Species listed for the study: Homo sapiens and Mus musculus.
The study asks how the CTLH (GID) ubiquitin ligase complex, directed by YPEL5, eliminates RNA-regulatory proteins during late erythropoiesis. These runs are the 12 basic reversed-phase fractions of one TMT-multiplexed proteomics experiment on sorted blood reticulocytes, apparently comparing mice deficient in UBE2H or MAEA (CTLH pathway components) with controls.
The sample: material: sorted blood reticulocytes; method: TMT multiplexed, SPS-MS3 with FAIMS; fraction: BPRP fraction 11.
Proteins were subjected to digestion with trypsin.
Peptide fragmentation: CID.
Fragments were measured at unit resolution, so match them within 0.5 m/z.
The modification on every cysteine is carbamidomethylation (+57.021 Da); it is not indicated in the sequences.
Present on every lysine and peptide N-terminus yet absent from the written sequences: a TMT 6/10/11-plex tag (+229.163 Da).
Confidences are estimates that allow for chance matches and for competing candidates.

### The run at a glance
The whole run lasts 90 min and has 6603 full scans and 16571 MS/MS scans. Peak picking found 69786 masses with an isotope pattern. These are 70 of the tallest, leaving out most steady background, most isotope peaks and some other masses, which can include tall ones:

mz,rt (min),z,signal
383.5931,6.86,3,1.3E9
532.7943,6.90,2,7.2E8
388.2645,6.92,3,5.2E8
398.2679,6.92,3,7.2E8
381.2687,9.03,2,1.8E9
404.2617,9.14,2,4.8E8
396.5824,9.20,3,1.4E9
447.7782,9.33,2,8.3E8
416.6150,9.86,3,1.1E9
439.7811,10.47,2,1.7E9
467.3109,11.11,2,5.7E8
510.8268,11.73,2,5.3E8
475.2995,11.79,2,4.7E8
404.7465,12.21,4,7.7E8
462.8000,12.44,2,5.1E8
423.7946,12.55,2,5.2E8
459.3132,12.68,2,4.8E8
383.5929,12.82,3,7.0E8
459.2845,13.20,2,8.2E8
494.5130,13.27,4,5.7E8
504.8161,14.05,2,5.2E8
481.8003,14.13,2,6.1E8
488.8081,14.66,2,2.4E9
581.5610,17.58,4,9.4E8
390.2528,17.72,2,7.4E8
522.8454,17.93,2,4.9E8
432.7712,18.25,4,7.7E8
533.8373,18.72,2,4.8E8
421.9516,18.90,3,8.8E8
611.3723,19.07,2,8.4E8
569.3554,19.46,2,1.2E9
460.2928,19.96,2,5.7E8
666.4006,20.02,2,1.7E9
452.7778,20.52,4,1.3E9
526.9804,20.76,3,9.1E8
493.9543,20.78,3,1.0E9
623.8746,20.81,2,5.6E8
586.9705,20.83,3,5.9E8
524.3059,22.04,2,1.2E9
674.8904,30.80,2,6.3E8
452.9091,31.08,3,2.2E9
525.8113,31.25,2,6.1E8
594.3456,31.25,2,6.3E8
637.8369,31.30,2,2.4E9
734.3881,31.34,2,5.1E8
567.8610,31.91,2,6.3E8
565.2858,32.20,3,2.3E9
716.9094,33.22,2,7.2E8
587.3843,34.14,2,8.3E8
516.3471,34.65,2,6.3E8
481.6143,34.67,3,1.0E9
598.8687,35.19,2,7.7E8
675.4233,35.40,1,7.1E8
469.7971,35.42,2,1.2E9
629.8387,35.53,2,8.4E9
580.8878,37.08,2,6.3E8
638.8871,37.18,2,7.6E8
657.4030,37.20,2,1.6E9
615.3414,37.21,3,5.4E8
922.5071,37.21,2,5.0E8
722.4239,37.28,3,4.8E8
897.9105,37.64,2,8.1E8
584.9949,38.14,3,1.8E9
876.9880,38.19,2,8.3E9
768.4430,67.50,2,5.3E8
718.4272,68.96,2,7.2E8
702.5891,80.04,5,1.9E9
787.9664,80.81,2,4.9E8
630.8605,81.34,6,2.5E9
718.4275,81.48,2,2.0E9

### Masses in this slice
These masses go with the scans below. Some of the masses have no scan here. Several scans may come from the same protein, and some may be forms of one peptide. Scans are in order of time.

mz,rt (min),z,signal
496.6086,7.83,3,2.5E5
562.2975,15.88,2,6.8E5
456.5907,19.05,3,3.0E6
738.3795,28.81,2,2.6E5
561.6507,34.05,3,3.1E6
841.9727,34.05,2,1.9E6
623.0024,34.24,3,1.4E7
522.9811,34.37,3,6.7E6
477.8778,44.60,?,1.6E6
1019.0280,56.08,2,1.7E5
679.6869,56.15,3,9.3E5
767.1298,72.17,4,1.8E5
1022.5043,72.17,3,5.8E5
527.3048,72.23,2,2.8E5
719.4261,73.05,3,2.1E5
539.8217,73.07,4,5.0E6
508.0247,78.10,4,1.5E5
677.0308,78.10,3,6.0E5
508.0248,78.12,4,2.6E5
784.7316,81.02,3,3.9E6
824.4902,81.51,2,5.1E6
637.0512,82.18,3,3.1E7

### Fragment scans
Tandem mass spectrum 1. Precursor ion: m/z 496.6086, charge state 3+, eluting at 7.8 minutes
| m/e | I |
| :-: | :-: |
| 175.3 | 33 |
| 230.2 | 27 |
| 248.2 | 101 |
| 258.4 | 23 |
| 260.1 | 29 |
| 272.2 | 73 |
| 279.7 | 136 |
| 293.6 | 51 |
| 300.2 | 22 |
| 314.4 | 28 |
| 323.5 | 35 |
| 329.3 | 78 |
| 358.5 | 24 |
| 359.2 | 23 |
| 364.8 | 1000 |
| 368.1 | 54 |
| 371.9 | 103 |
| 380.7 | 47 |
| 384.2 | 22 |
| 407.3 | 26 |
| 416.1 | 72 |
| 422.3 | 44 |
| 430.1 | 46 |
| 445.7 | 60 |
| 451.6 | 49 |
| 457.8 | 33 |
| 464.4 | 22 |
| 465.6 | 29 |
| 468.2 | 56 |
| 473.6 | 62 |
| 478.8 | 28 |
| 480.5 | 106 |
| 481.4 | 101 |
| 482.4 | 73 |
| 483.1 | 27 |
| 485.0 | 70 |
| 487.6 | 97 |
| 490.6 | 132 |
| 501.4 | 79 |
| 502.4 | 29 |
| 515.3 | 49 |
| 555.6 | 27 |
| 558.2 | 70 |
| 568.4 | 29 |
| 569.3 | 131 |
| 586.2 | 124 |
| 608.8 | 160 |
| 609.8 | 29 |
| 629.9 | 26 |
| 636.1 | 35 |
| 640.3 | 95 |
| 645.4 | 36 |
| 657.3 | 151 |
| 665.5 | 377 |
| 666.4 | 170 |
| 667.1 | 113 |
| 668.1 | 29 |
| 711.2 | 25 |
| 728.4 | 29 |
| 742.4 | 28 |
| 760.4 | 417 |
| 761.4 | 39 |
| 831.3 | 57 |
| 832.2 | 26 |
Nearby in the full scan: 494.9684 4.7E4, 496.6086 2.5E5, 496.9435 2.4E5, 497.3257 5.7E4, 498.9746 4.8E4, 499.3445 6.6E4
Candidates, best first:
#1 ERAAANEQLTR, 98%
Protein: MICOS complex subunit Mic19 (Chchd3, Q9CRB9)
Fragment ions: b1 359.2; b5²⁺ 364.8; y6²⁺ 380.7; y9²⁺ 487.6; precursor-H2O³⁺ 490.6; b2 515.3; b3-NH3 569.3; b3 586.2; b4-NH3 640.3; b4 or b10²⁺ 657.3; b5 728.4; y6 760.4; y6+i 761.4; y7 831.3; y7+i 832.2

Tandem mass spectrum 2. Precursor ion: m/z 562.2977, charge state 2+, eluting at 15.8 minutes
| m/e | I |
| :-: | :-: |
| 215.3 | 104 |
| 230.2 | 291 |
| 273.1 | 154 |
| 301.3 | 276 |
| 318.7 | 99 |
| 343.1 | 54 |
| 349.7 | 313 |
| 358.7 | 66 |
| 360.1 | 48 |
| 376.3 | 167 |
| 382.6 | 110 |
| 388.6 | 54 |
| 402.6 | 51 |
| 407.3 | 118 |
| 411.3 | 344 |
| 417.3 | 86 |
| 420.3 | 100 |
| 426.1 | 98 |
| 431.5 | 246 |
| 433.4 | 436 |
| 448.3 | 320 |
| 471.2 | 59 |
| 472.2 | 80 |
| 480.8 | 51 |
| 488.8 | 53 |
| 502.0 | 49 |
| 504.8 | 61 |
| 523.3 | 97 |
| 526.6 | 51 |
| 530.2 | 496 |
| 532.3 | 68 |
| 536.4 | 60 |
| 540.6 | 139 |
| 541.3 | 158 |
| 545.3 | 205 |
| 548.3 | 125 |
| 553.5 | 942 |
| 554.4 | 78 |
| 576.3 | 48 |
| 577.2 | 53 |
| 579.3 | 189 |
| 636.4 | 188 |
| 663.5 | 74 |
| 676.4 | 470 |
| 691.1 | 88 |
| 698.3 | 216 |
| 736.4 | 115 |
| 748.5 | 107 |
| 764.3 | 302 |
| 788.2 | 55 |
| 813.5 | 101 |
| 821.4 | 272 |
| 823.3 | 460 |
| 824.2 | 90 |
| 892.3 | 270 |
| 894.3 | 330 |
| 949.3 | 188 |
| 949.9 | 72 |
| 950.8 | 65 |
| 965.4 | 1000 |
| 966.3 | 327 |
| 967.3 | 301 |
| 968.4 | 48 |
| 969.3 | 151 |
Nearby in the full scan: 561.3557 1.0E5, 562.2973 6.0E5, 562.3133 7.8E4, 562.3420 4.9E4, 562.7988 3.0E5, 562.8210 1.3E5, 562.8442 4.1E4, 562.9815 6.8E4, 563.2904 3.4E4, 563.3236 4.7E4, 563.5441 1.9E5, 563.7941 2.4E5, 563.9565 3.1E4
Candidates, best first:
#1 AFMGQGAGR, 99%
Protein: Keratin, type II cytoskeletal 79 (KRT79, Q5XKE5, Homo sapiens) (or a close relative), a common contaminant
Fragment ions: a1 or y6²⁺ 273.1; b1 301.3; y4-NH3 343.1; y4 360.1; a2 420.3; b2 448.3; y5-NH3 471.2; y6 545.3; precursor-H2O²⁺ 553.5; b3 579.3; b4 636.4; y7 676.4; b5 764.3; b6 821.4; y8 823.3; y8+i 824.2; b7 892.3

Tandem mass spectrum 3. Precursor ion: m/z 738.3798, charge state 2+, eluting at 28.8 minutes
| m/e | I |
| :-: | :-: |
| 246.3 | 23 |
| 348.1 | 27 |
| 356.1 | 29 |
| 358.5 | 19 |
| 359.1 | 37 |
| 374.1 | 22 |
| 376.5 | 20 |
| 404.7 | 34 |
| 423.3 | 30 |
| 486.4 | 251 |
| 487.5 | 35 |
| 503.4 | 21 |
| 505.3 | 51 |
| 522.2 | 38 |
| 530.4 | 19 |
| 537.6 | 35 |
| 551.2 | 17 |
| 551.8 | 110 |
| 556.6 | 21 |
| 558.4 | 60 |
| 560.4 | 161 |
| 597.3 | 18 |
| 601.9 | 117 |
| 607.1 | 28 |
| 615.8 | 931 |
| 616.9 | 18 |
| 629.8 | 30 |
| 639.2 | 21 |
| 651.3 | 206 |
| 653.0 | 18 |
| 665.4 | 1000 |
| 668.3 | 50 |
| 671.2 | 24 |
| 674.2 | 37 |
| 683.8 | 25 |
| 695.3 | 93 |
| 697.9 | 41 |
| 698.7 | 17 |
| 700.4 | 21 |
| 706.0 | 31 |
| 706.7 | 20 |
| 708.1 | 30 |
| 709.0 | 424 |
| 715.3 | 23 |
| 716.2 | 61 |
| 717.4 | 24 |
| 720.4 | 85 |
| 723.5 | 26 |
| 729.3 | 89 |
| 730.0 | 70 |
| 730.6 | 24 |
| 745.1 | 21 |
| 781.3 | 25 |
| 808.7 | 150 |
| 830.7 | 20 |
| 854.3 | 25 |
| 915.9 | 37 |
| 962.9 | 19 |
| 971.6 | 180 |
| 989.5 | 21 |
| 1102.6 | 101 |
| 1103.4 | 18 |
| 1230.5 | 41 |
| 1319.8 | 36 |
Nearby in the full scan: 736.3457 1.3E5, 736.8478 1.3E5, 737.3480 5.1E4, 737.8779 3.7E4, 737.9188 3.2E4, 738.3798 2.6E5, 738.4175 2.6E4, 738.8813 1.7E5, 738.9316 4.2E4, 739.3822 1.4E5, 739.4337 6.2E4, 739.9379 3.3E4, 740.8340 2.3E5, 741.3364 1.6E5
Candidates, best first:
#1 QEAHLYMQVQ, 99%
Protein: Ubiquitin carboxyl-terminal hydrolase 7 (Usp7, Q6A4J8)
Fragment ions: y2 246.3; y3 374.1; b6²⁺ 486.4; y4 505.3; a3 530.4; b7²⁺ 551.8; b3 558.4; b8²⁺ 615.8; y5-NH3 651.3; b9²⁺ 665.4; y5 668.3; b4 695.3; precursor-H2O²⁺ 729.3; b5 808.7; b6 971.6; y8 989.5; b7 1102.6

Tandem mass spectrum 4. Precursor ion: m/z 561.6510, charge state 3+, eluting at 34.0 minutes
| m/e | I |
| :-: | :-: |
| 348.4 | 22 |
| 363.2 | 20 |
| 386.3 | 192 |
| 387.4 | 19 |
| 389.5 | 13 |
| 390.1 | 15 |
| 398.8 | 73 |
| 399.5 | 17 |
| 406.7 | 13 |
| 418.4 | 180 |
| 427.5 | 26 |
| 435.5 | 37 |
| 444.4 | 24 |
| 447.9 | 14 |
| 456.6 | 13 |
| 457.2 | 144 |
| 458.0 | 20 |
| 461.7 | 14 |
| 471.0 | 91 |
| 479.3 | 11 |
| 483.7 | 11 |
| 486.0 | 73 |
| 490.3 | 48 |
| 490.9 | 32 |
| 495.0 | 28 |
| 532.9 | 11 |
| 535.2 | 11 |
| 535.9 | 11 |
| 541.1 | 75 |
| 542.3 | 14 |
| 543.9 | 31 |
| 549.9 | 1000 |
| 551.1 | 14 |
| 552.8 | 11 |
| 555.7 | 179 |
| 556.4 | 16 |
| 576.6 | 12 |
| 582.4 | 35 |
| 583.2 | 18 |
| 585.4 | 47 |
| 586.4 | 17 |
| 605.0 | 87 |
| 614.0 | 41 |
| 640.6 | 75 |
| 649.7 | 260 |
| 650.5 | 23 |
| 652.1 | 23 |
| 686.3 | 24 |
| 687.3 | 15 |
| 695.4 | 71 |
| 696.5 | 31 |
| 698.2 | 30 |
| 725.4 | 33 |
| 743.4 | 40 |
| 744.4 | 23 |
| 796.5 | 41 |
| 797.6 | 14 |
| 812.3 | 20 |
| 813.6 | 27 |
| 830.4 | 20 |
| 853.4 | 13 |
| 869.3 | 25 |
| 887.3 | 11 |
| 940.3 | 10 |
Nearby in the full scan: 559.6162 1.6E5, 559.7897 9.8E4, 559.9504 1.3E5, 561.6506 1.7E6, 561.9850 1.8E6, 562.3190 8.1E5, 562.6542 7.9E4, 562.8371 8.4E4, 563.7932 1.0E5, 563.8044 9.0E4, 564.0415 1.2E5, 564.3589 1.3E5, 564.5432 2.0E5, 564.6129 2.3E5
Candidates, best first:
#1 ALPALTGSGTQAPNR, 99%
Protein: MICAL-like protein 2 (Micall2, Q3TN34)
Fragment ions: y3 or a2 386.3; b7-H2O²⁺ 418.4; y9²⁺ 444.4; y4 457.2; b8²⁺ 471.0; y10²⁺ 495.0; b10²⁺ 549.9; precursor-H2O³⁺ 555.7; b4 582.4; b4+i 583.2; y5 585.4; y5+i 586.4; b11-H2O²⁺ 605.0; b11²⁺ 614.0; b12²⁺ 649.7; y6 686.3; b5 695.4; b5+i 696.5; y7-H2O 725.4; y7 743.4; y7+i 744.4; b6 796.5; b6+i 797.6; y8-H2O 812.3; y8 830.4

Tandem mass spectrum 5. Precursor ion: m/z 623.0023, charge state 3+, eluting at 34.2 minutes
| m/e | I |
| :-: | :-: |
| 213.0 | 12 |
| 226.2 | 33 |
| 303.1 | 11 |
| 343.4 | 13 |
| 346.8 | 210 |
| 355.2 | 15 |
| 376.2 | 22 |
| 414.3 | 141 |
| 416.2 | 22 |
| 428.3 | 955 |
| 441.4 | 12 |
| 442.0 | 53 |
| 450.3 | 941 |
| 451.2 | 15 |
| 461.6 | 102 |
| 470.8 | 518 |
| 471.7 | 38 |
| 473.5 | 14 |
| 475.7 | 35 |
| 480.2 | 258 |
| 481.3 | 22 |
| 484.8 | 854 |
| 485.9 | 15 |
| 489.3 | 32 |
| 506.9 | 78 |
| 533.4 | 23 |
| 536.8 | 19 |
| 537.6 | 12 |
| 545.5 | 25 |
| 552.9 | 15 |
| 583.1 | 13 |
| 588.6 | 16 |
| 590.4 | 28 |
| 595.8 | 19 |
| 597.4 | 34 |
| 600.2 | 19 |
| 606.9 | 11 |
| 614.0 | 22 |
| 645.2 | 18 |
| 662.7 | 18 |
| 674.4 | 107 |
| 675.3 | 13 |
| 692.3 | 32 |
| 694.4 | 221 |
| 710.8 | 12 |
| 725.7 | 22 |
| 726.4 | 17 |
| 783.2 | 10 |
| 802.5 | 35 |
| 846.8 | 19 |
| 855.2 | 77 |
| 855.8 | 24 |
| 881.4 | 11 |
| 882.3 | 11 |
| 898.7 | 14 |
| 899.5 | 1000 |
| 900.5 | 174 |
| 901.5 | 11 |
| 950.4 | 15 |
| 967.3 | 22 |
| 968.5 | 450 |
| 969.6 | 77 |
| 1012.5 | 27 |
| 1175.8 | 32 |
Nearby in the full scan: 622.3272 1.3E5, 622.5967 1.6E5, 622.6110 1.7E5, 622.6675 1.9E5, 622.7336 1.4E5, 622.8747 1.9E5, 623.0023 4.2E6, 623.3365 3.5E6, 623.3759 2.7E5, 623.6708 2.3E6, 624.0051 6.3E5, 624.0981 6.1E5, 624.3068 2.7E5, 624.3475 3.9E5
Candidates, best first:
#1 LHPDYIPQEELQR, 99%
Protein: MICAL-like protein 2 (Micall2, Q3TN34)
Fragment ions: b4²⁺ 346.8; y3 416.2; b5²⁺ 428.3; y7²⁺ 450.3; b6-H2O²⁺ 475.7; b2 480.2; b2+i 481.3; b6²⁺ 484.8; y8²⁺ 506.9; b7²⁺ 533.4; y4 545.5; b8²⁺ 597.4; y5 674.4; y5+i 675.3; b4 692.3; y11²⁺ 694.4; y6 802.5; b5 855.2; y7 899.5; y7+i 900.5; b6 968.5; b6+i 969.6; y8 1012.5

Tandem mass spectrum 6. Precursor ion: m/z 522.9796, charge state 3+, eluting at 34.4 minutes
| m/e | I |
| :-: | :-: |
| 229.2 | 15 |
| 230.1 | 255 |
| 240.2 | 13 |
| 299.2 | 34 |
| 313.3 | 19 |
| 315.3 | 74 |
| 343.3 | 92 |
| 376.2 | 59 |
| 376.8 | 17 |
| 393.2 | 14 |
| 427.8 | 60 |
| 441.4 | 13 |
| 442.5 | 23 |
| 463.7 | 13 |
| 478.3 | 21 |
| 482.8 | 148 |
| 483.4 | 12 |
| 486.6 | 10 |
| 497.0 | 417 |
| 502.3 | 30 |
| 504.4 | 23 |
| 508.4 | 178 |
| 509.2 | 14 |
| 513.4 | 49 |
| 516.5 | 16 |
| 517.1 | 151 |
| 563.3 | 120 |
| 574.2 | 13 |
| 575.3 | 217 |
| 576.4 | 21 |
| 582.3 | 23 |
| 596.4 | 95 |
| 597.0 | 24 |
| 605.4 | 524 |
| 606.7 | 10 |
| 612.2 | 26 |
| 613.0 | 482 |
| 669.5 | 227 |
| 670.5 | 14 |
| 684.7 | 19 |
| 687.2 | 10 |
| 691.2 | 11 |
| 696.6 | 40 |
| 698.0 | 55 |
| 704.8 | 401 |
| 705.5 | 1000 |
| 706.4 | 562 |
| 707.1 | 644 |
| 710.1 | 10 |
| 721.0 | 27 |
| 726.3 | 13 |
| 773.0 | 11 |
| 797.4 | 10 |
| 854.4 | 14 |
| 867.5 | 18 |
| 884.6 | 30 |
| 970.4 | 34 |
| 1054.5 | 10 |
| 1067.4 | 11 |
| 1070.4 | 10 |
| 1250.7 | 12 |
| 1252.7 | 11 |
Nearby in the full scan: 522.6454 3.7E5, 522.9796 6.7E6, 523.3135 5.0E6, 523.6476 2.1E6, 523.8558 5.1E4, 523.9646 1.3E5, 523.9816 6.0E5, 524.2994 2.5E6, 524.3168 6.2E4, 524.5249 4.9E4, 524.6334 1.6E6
Candidates, best first: not identified

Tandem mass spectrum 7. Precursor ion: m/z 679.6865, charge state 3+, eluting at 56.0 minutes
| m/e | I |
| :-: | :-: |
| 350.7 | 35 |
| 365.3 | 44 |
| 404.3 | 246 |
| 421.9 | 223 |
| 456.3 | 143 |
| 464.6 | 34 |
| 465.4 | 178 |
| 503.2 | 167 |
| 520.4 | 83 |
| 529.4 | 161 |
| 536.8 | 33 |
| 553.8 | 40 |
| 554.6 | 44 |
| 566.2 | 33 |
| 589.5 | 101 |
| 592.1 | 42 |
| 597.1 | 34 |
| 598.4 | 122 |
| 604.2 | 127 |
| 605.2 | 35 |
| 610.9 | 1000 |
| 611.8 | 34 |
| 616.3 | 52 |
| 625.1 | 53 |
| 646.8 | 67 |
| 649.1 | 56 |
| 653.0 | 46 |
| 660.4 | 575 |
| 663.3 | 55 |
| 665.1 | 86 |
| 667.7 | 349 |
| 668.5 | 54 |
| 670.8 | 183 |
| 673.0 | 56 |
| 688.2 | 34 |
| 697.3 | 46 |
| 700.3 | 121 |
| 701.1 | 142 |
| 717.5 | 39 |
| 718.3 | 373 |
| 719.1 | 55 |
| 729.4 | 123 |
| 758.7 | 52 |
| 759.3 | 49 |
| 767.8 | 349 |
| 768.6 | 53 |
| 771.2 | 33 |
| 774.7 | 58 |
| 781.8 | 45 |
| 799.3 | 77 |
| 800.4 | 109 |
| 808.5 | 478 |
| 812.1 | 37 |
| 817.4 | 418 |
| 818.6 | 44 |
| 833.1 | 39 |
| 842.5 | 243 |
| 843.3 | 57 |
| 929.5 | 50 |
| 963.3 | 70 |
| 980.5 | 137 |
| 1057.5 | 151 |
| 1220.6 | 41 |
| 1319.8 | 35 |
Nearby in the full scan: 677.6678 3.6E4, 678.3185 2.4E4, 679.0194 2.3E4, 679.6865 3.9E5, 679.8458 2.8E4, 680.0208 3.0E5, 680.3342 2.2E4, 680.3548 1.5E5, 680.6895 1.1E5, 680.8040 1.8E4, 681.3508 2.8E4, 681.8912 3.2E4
Candidates, best first:
#1 EQELLSQYVNTVNDR, 99%
Protein: MICAL-like protein 2 (Micall2, Q3TN34)
Fragment ions: y3 404.3; b5²⁺ 421.9; b6²⁺ 465.4; y4 503.2; b7-H2O²⁺ 520.4; b7²⁺ 529.4; y10-H2O²⁺ 589.5; y10²⁺ or b3-H2O 598.4; y5 604.2; y5+i 605.2; b8²⁺ 610.9; b3 616.3; b9²⁺ 660.4; y6-H2O 700.3; b10²⁺ 717.5; y6 718.3; y6+i 719.1; b4 729.4; b11²⁺ 767.8; y7-H2O 799.3; y7-NH3 800.4; b12-H2O²⁺ 808.5; y7 or b12²⁺ 817.4; b5 842.5; b5+i 843.3; b6 929.5; y8 980.5; b7 1057.5; b8 1220.6

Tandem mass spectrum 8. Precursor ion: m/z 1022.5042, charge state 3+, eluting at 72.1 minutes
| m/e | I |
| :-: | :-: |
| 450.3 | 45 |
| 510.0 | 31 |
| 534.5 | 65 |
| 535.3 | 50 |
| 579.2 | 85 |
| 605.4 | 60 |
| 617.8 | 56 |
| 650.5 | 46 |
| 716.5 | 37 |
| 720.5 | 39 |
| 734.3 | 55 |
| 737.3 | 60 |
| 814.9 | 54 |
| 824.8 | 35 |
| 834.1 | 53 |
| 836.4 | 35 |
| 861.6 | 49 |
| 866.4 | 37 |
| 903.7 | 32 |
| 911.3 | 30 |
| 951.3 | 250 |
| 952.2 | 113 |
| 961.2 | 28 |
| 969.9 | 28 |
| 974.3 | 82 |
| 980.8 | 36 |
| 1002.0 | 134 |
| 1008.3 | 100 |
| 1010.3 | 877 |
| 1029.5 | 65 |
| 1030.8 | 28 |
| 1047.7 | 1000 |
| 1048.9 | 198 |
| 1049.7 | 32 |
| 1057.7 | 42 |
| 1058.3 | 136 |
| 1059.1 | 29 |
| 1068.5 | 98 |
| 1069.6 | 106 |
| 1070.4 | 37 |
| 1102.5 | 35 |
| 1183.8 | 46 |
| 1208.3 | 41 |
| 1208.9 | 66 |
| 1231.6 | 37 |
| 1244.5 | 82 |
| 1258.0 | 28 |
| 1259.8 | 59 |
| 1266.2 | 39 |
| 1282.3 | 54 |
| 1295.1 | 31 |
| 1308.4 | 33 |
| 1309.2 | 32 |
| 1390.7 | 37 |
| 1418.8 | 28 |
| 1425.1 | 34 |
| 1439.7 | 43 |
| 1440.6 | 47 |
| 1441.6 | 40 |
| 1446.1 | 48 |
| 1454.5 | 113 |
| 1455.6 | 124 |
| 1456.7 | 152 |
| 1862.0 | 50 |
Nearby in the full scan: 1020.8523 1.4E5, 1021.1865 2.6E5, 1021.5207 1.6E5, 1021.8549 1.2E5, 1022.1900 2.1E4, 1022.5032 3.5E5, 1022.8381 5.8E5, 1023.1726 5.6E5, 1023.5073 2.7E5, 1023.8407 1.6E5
Candidates, best first:
#1 GYEASVDSLTFGAVTGPDPSEEAGTK, carrying a sodium ion in place of a proton (+21.982 Da) at an undetermined site, 90%
Protein: Protein-glutamine gamma-glutamyltransferase 2 (Tgm2, P21981)
Fragment ions: b2 450.3; y3 534.5; b3 579.2; y4 605.4; b4 650.5; y5-H2O 716.5; y5 734.3; b5 737.3; y15²⁺ 834.1; b6 836.4; b7 951.3; b7+i 952.2; b18²⁺ 1010.3; y8-H2O 1029.5; y8 1047.7; y8+i 1048.9; y19²⁺ or b19²⁺ 1058.3; y23²⁺ 1244.5; b24²⁺ 1295.1; y12 1439.7; y12+i 1440.6; b12 1456.7

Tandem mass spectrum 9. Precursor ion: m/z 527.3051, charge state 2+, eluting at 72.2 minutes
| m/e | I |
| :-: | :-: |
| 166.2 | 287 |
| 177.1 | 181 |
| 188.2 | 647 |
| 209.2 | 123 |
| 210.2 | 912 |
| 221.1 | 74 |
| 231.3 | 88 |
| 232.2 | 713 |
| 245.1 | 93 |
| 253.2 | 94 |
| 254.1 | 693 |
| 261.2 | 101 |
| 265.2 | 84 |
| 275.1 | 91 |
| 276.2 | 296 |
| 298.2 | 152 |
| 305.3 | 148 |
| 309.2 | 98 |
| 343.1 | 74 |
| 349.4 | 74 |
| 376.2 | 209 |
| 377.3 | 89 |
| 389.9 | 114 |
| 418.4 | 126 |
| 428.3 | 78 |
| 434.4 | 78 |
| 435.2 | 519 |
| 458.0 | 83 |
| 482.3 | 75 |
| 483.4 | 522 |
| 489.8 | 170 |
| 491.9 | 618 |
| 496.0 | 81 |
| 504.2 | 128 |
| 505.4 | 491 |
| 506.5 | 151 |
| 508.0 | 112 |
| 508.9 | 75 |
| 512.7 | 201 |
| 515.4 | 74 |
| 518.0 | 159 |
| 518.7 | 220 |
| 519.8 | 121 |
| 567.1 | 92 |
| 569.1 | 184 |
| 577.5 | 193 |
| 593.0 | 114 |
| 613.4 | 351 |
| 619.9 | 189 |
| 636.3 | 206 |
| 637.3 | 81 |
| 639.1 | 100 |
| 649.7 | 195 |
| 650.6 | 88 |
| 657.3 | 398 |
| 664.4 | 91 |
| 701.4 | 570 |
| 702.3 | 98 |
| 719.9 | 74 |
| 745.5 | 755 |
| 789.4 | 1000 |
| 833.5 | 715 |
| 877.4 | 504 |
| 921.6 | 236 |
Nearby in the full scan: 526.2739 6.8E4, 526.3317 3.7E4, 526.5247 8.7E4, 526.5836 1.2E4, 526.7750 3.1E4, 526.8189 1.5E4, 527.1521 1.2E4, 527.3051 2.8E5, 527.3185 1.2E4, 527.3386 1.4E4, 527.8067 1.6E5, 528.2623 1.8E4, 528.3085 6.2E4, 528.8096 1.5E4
Candidates, best first: no peptide assigned

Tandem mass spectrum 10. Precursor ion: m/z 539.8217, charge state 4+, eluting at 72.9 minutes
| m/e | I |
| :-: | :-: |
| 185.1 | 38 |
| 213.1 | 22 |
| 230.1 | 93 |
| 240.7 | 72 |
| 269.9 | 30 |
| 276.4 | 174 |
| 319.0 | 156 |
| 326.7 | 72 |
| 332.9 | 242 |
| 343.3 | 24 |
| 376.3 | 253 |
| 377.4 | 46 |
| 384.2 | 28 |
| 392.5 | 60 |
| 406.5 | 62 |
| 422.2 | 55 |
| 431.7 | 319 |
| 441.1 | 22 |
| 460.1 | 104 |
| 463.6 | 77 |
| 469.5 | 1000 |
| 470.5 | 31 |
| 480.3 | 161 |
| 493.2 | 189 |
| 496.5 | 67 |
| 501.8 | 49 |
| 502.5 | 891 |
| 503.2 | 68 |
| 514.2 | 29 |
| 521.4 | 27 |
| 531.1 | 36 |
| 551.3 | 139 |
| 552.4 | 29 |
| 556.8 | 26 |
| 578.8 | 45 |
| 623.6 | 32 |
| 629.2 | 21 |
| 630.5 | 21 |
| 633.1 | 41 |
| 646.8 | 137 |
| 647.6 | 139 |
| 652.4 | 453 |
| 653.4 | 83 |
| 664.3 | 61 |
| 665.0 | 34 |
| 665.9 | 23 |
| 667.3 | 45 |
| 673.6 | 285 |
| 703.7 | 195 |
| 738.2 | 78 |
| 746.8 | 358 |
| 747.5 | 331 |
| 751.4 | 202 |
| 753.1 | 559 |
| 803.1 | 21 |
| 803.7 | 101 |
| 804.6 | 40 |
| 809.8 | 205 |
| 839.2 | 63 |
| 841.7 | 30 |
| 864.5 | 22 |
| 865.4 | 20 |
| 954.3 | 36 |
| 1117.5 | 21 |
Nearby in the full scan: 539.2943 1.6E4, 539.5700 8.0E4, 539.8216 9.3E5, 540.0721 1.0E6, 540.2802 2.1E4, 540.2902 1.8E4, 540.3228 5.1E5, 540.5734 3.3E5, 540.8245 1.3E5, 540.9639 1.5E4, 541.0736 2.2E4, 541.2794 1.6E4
Candidates, best first:
#1 LHALFSQEHLVIYK, 99%
Protein: ADP-ribose pyrophosphatase, mitochondrial (Nudt9, Q8BVU5)
Fragment ions: b2²⁺ 240.7; b3²⁺ 276.4; y3²⁺ 326.7; b4²⁺ 332.9; b1 343.3; y1 376.3; y1+i 377.4; b9³⁺ 431.7; b10³⁺ 469.5; b2 480.3; b11³⁺ 502.5; y2-H2O 521.4; b3 551.3; b3+i 552.4; b9²⁺ 646.8; y3 652.4; y3+i 653.4; y9²⁺ 673.6; b10²⁺ 703.7; y10²⁺ 746.8; y4 751.4; b11²⁺ 753.1; y11²⁺ 803.7; b12²⁺ 809.8; y12²⁺ 839.2; y5 864.5

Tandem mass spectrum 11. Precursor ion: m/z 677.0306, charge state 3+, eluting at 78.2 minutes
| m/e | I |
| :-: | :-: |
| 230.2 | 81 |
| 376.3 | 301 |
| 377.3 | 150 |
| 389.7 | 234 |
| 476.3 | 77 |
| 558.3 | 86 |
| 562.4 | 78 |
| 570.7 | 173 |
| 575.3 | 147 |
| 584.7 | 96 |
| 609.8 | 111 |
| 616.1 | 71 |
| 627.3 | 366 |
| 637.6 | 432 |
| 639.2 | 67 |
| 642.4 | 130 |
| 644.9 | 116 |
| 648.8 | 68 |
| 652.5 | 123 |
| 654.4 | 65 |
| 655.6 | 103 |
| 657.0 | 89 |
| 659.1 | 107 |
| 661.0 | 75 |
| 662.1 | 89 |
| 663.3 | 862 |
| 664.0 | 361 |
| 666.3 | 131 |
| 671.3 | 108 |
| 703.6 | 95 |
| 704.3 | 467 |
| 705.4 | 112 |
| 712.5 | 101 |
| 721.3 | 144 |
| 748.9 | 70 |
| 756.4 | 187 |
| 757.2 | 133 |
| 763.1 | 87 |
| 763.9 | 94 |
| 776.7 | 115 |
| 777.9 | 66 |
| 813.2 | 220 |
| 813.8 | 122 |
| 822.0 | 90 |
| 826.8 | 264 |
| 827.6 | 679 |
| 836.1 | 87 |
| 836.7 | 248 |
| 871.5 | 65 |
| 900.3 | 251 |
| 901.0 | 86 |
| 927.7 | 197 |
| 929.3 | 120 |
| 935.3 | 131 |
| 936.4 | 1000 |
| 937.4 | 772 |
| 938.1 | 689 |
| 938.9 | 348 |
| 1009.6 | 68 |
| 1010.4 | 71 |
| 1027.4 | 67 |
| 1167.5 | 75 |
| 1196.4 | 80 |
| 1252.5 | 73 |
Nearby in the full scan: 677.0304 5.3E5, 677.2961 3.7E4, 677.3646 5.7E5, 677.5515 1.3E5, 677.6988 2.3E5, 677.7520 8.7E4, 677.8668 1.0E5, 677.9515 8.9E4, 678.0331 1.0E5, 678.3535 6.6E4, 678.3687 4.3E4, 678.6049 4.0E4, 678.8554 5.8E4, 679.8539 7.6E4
Candidates, best first:
#1 FVLDSAFLEGGHEK with a sodium ion in place of a proton (+21.982 Da) (unlocalised), 90%
Protein: Prolyl-tRNA synthetase associated domain-containing protein 1 (Prorsd1, Q9D820) (or a close relative)
Fragment ions: y1 376.3; b2 476.3; y8²⁺ 584.7; b9²⁺ 637.6; y3 642.4; y10-H2O²⁺ 654.4; b10-H2O²⁺ 657.0; y10²⁺ 663.3; b10²⁺ 666.3; precursor-H2O³⁺ 671.3; b4 704.3; b4+i 705.4; y11²⁺ 721.3; y5 756.4; b12²⁺ 763.1; y13²⁺ 826.8; b13²⁺ 827.6; b7 1009.6; y8 1167.5

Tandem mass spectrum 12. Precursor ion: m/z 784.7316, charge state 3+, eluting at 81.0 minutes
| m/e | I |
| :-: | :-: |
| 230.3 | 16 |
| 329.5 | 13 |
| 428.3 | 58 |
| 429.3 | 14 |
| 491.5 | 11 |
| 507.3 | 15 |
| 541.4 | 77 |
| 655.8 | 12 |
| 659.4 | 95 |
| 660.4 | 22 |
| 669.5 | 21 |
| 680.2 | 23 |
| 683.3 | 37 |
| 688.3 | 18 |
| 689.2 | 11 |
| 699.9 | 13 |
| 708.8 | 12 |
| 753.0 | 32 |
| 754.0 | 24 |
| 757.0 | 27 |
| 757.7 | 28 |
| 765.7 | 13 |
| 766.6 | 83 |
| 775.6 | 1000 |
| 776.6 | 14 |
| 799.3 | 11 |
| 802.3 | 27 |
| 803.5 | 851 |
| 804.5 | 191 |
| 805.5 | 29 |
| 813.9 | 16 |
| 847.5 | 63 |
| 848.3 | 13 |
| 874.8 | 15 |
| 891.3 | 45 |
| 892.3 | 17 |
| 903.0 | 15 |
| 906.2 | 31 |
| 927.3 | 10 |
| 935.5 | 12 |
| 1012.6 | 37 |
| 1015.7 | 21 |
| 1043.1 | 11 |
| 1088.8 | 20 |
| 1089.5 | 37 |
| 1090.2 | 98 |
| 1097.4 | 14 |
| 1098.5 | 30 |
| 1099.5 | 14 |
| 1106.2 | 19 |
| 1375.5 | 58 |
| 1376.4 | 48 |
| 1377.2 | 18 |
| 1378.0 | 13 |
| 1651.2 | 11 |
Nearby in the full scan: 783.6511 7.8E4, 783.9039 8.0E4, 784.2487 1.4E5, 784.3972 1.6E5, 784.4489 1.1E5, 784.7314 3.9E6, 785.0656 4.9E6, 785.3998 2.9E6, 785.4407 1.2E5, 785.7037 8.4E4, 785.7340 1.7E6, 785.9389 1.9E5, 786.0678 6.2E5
Candidates, best first:
#1 VVIFDPSWNPATDAQAVDR with a sodium ion in place of a proton (+21.982 Da); the site is not settled, 40%
Protein: DNA excision repair protein ERCC-6-like (Ercc6l, Q8BHK9), if the peptide is right
Fragment ions: b2 428.3; b2+i 429.3; b3 541.4; y6 659.4; y6+i 660.4; y12²⁺ 683.3; y14-H2O²⁺ 766.6; y14²⁺ 775.6; b5 803.5; b5+i 804.5; b13²⁺ 847.5; y18²⁺ 1012.6; b18²⁺ 1089.5

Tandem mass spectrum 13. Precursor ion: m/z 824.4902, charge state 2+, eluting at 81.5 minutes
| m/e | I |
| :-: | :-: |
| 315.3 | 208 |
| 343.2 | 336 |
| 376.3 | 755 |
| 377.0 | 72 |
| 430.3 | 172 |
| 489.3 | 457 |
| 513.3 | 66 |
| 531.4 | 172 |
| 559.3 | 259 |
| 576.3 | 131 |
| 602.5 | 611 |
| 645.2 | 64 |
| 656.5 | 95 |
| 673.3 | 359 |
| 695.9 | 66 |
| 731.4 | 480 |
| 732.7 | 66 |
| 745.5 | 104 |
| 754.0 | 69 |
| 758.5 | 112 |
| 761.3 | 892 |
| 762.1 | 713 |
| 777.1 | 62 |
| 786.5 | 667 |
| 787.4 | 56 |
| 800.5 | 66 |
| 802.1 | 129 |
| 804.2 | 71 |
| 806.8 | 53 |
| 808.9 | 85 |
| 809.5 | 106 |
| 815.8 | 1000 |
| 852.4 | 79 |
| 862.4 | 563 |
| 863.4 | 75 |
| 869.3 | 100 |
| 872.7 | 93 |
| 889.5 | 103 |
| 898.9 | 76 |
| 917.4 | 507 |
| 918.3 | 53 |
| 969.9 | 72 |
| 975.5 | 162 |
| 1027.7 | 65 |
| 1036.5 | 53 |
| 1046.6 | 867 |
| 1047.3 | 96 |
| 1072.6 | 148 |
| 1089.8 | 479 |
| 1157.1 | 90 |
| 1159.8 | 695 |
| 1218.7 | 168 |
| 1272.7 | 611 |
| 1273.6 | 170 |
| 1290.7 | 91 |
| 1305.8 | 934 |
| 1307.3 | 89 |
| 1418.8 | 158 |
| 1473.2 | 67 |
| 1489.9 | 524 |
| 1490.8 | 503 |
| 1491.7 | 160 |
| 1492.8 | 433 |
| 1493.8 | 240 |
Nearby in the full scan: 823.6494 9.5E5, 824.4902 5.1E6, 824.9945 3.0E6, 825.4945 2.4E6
Candidates, best first:
#1 ISENLMEIIK, 99%
Protein: DNA excision repair protein ERCC-6-like (Ercc6l, Q8BHK9)
Fragment ions: a1 315.3; b1 343.2; y1 376.3; b2 430.3; y2 489.3; a3 531.4; b3 559.3; y3 602.5; b4 673.3; y4 731.4; b5 786.5; b5+i 787.4; precursor-H2O²⁺ 815.8; y5 862.4; y5+i 863.4; a6 889.5; b6 917.4; b6+i 918.3; y6 975.5; b7 1046.6; y7-NH3 1072.6; y7 1089.8; y8 1218.7; b9 1272.7; b9+i 1273.6; y9 1305.8

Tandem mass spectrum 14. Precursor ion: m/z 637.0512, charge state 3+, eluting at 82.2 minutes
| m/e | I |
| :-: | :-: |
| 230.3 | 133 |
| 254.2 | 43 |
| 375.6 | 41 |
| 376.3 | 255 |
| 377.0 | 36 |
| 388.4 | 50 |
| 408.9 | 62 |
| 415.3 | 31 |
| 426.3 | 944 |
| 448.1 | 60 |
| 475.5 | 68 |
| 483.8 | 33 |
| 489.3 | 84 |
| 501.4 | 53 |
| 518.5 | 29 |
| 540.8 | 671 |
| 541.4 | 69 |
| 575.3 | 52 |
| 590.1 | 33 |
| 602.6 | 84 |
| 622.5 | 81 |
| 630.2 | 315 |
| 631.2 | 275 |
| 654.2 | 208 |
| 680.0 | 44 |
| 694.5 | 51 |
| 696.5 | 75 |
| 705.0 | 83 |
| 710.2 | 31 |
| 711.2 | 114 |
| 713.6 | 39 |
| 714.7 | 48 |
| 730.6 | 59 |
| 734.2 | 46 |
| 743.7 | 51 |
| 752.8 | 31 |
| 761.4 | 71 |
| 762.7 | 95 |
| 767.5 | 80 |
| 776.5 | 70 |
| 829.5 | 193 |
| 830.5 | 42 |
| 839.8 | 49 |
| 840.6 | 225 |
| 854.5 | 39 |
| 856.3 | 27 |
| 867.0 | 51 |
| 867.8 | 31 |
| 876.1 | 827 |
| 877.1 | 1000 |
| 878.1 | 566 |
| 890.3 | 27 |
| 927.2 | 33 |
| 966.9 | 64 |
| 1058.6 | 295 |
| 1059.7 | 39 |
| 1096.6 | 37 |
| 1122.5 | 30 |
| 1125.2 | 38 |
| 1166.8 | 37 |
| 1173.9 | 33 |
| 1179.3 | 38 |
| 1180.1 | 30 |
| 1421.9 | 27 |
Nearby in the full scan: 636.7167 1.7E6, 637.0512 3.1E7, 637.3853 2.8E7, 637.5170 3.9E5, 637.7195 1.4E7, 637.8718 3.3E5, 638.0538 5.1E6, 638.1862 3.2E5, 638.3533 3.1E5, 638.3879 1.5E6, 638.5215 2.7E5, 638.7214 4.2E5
Candidates, best first:
#1 GTIEILSDVQLIK with a sodium ion in place of a proton (+21.982 Da) (unlocalised), 90%
Protein: Large ribosomal subunit protein uL10 (Rplp0, P14869) (or a close relative)
Fragment ions: y1 376.3; y5²⁺ 415.3; y6²⁺ 483.8; y2 489.3; b3 501.4; b8²⁺ 540.8; y3 602.6; b4 630.2; b10²⁺ 654.2; y10²⁺ 705.0; b11²⁺ 711.2; y4 730.6; y11²⁺ 761.4; b12²⁺ 767.5; y5 829.5; y5+i 830.5; y8 1166.8

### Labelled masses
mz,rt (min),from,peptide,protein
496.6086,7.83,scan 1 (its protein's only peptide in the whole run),ERAAANEQLTR,Chchd3 (rests on one peptide)
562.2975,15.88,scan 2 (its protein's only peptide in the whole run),AFMGQGAGR,"KRT79 of Homo sapiens (or a close relative), a contaminant (rests on one peptide)"
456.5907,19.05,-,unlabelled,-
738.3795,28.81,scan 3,QEAHLYMQVQ,Usp7
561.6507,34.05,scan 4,ALPALTGSGTQAPNR,Micall2
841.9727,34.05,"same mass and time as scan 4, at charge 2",ALPALTGSGTQAPNR,Micall2
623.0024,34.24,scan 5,LHPDYIPQEELQR,Micall2
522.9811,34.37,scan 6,unlabelled,-
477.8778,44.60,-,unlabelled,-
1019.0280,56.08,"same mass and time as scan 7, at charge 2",EQELLSQYVNTVNDR,Micall2
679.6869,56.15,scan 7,EQELLSQYVNTVNDR,Micall2
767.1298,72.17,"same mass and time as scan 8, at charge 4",GYEASVDSLTFGAVTGPDPSEEAGTK + a sodium ion in place of a proton (+21.982 Da) (site open),Tgm2
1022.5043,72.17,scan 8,"GYEASVDSLTFGAVTGPDPSEEAGTK plus a sodium ion in place of a proton (+21.982 Da), site not determined",Tgm2
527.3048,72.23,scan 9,unlabelled,-
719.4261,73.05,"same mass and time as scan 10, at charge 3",LHALFSQEHLVIYK,Nudt9
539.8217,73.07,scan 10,LHALFSQEHLVIYK,Nudt9
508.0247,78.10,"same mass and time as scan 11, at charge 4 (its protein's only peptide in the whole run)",FVLDSAFLEGGHEK with a sodium ion in place of a proton (+21.982 Da) (unlocalised),Prorsd1 (or a close relative) (rests on one peptide)
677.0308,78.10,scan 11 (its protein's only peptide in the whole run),FVLDSAFLEGGHEK with a sodium ion in place of a proton (+21.982 Da); the site is not settled,Prorsd1 (or a close relative) (rests on one peptide)
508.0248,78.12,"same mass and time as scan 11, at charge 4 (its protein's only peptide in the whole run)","FVLDSAFLEGGHEK plus a sodium ion in place of a proton (+21.982 Da), site not determined",Prorsd1 (or a close relative) (rests on one peptide)
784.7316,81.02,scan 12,VVIFDPSWNPATDAQAVDR with a sodium ion in place of a proton (+21.982 Da) (unlocalised) (only a guess),"Ercc6l, if the peptide is right"
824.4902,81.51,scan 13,ISENLMEIIK,Ercc6l
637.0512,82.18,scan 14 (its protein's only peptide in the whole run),"GTIEILSDVQLIK plus a sodium ion in place of a proton (+21.982 Da), site not determined",Rplp0 (or a close relative) (rests on one peptide)

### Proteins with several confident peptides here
- Scans 4, 5 and 7: 3 peptides of MICAL-like protein 2 (Micall2, Q3TN34). These scans cover residues 580-594, 836-848 and 943-957 of its 1009 residues.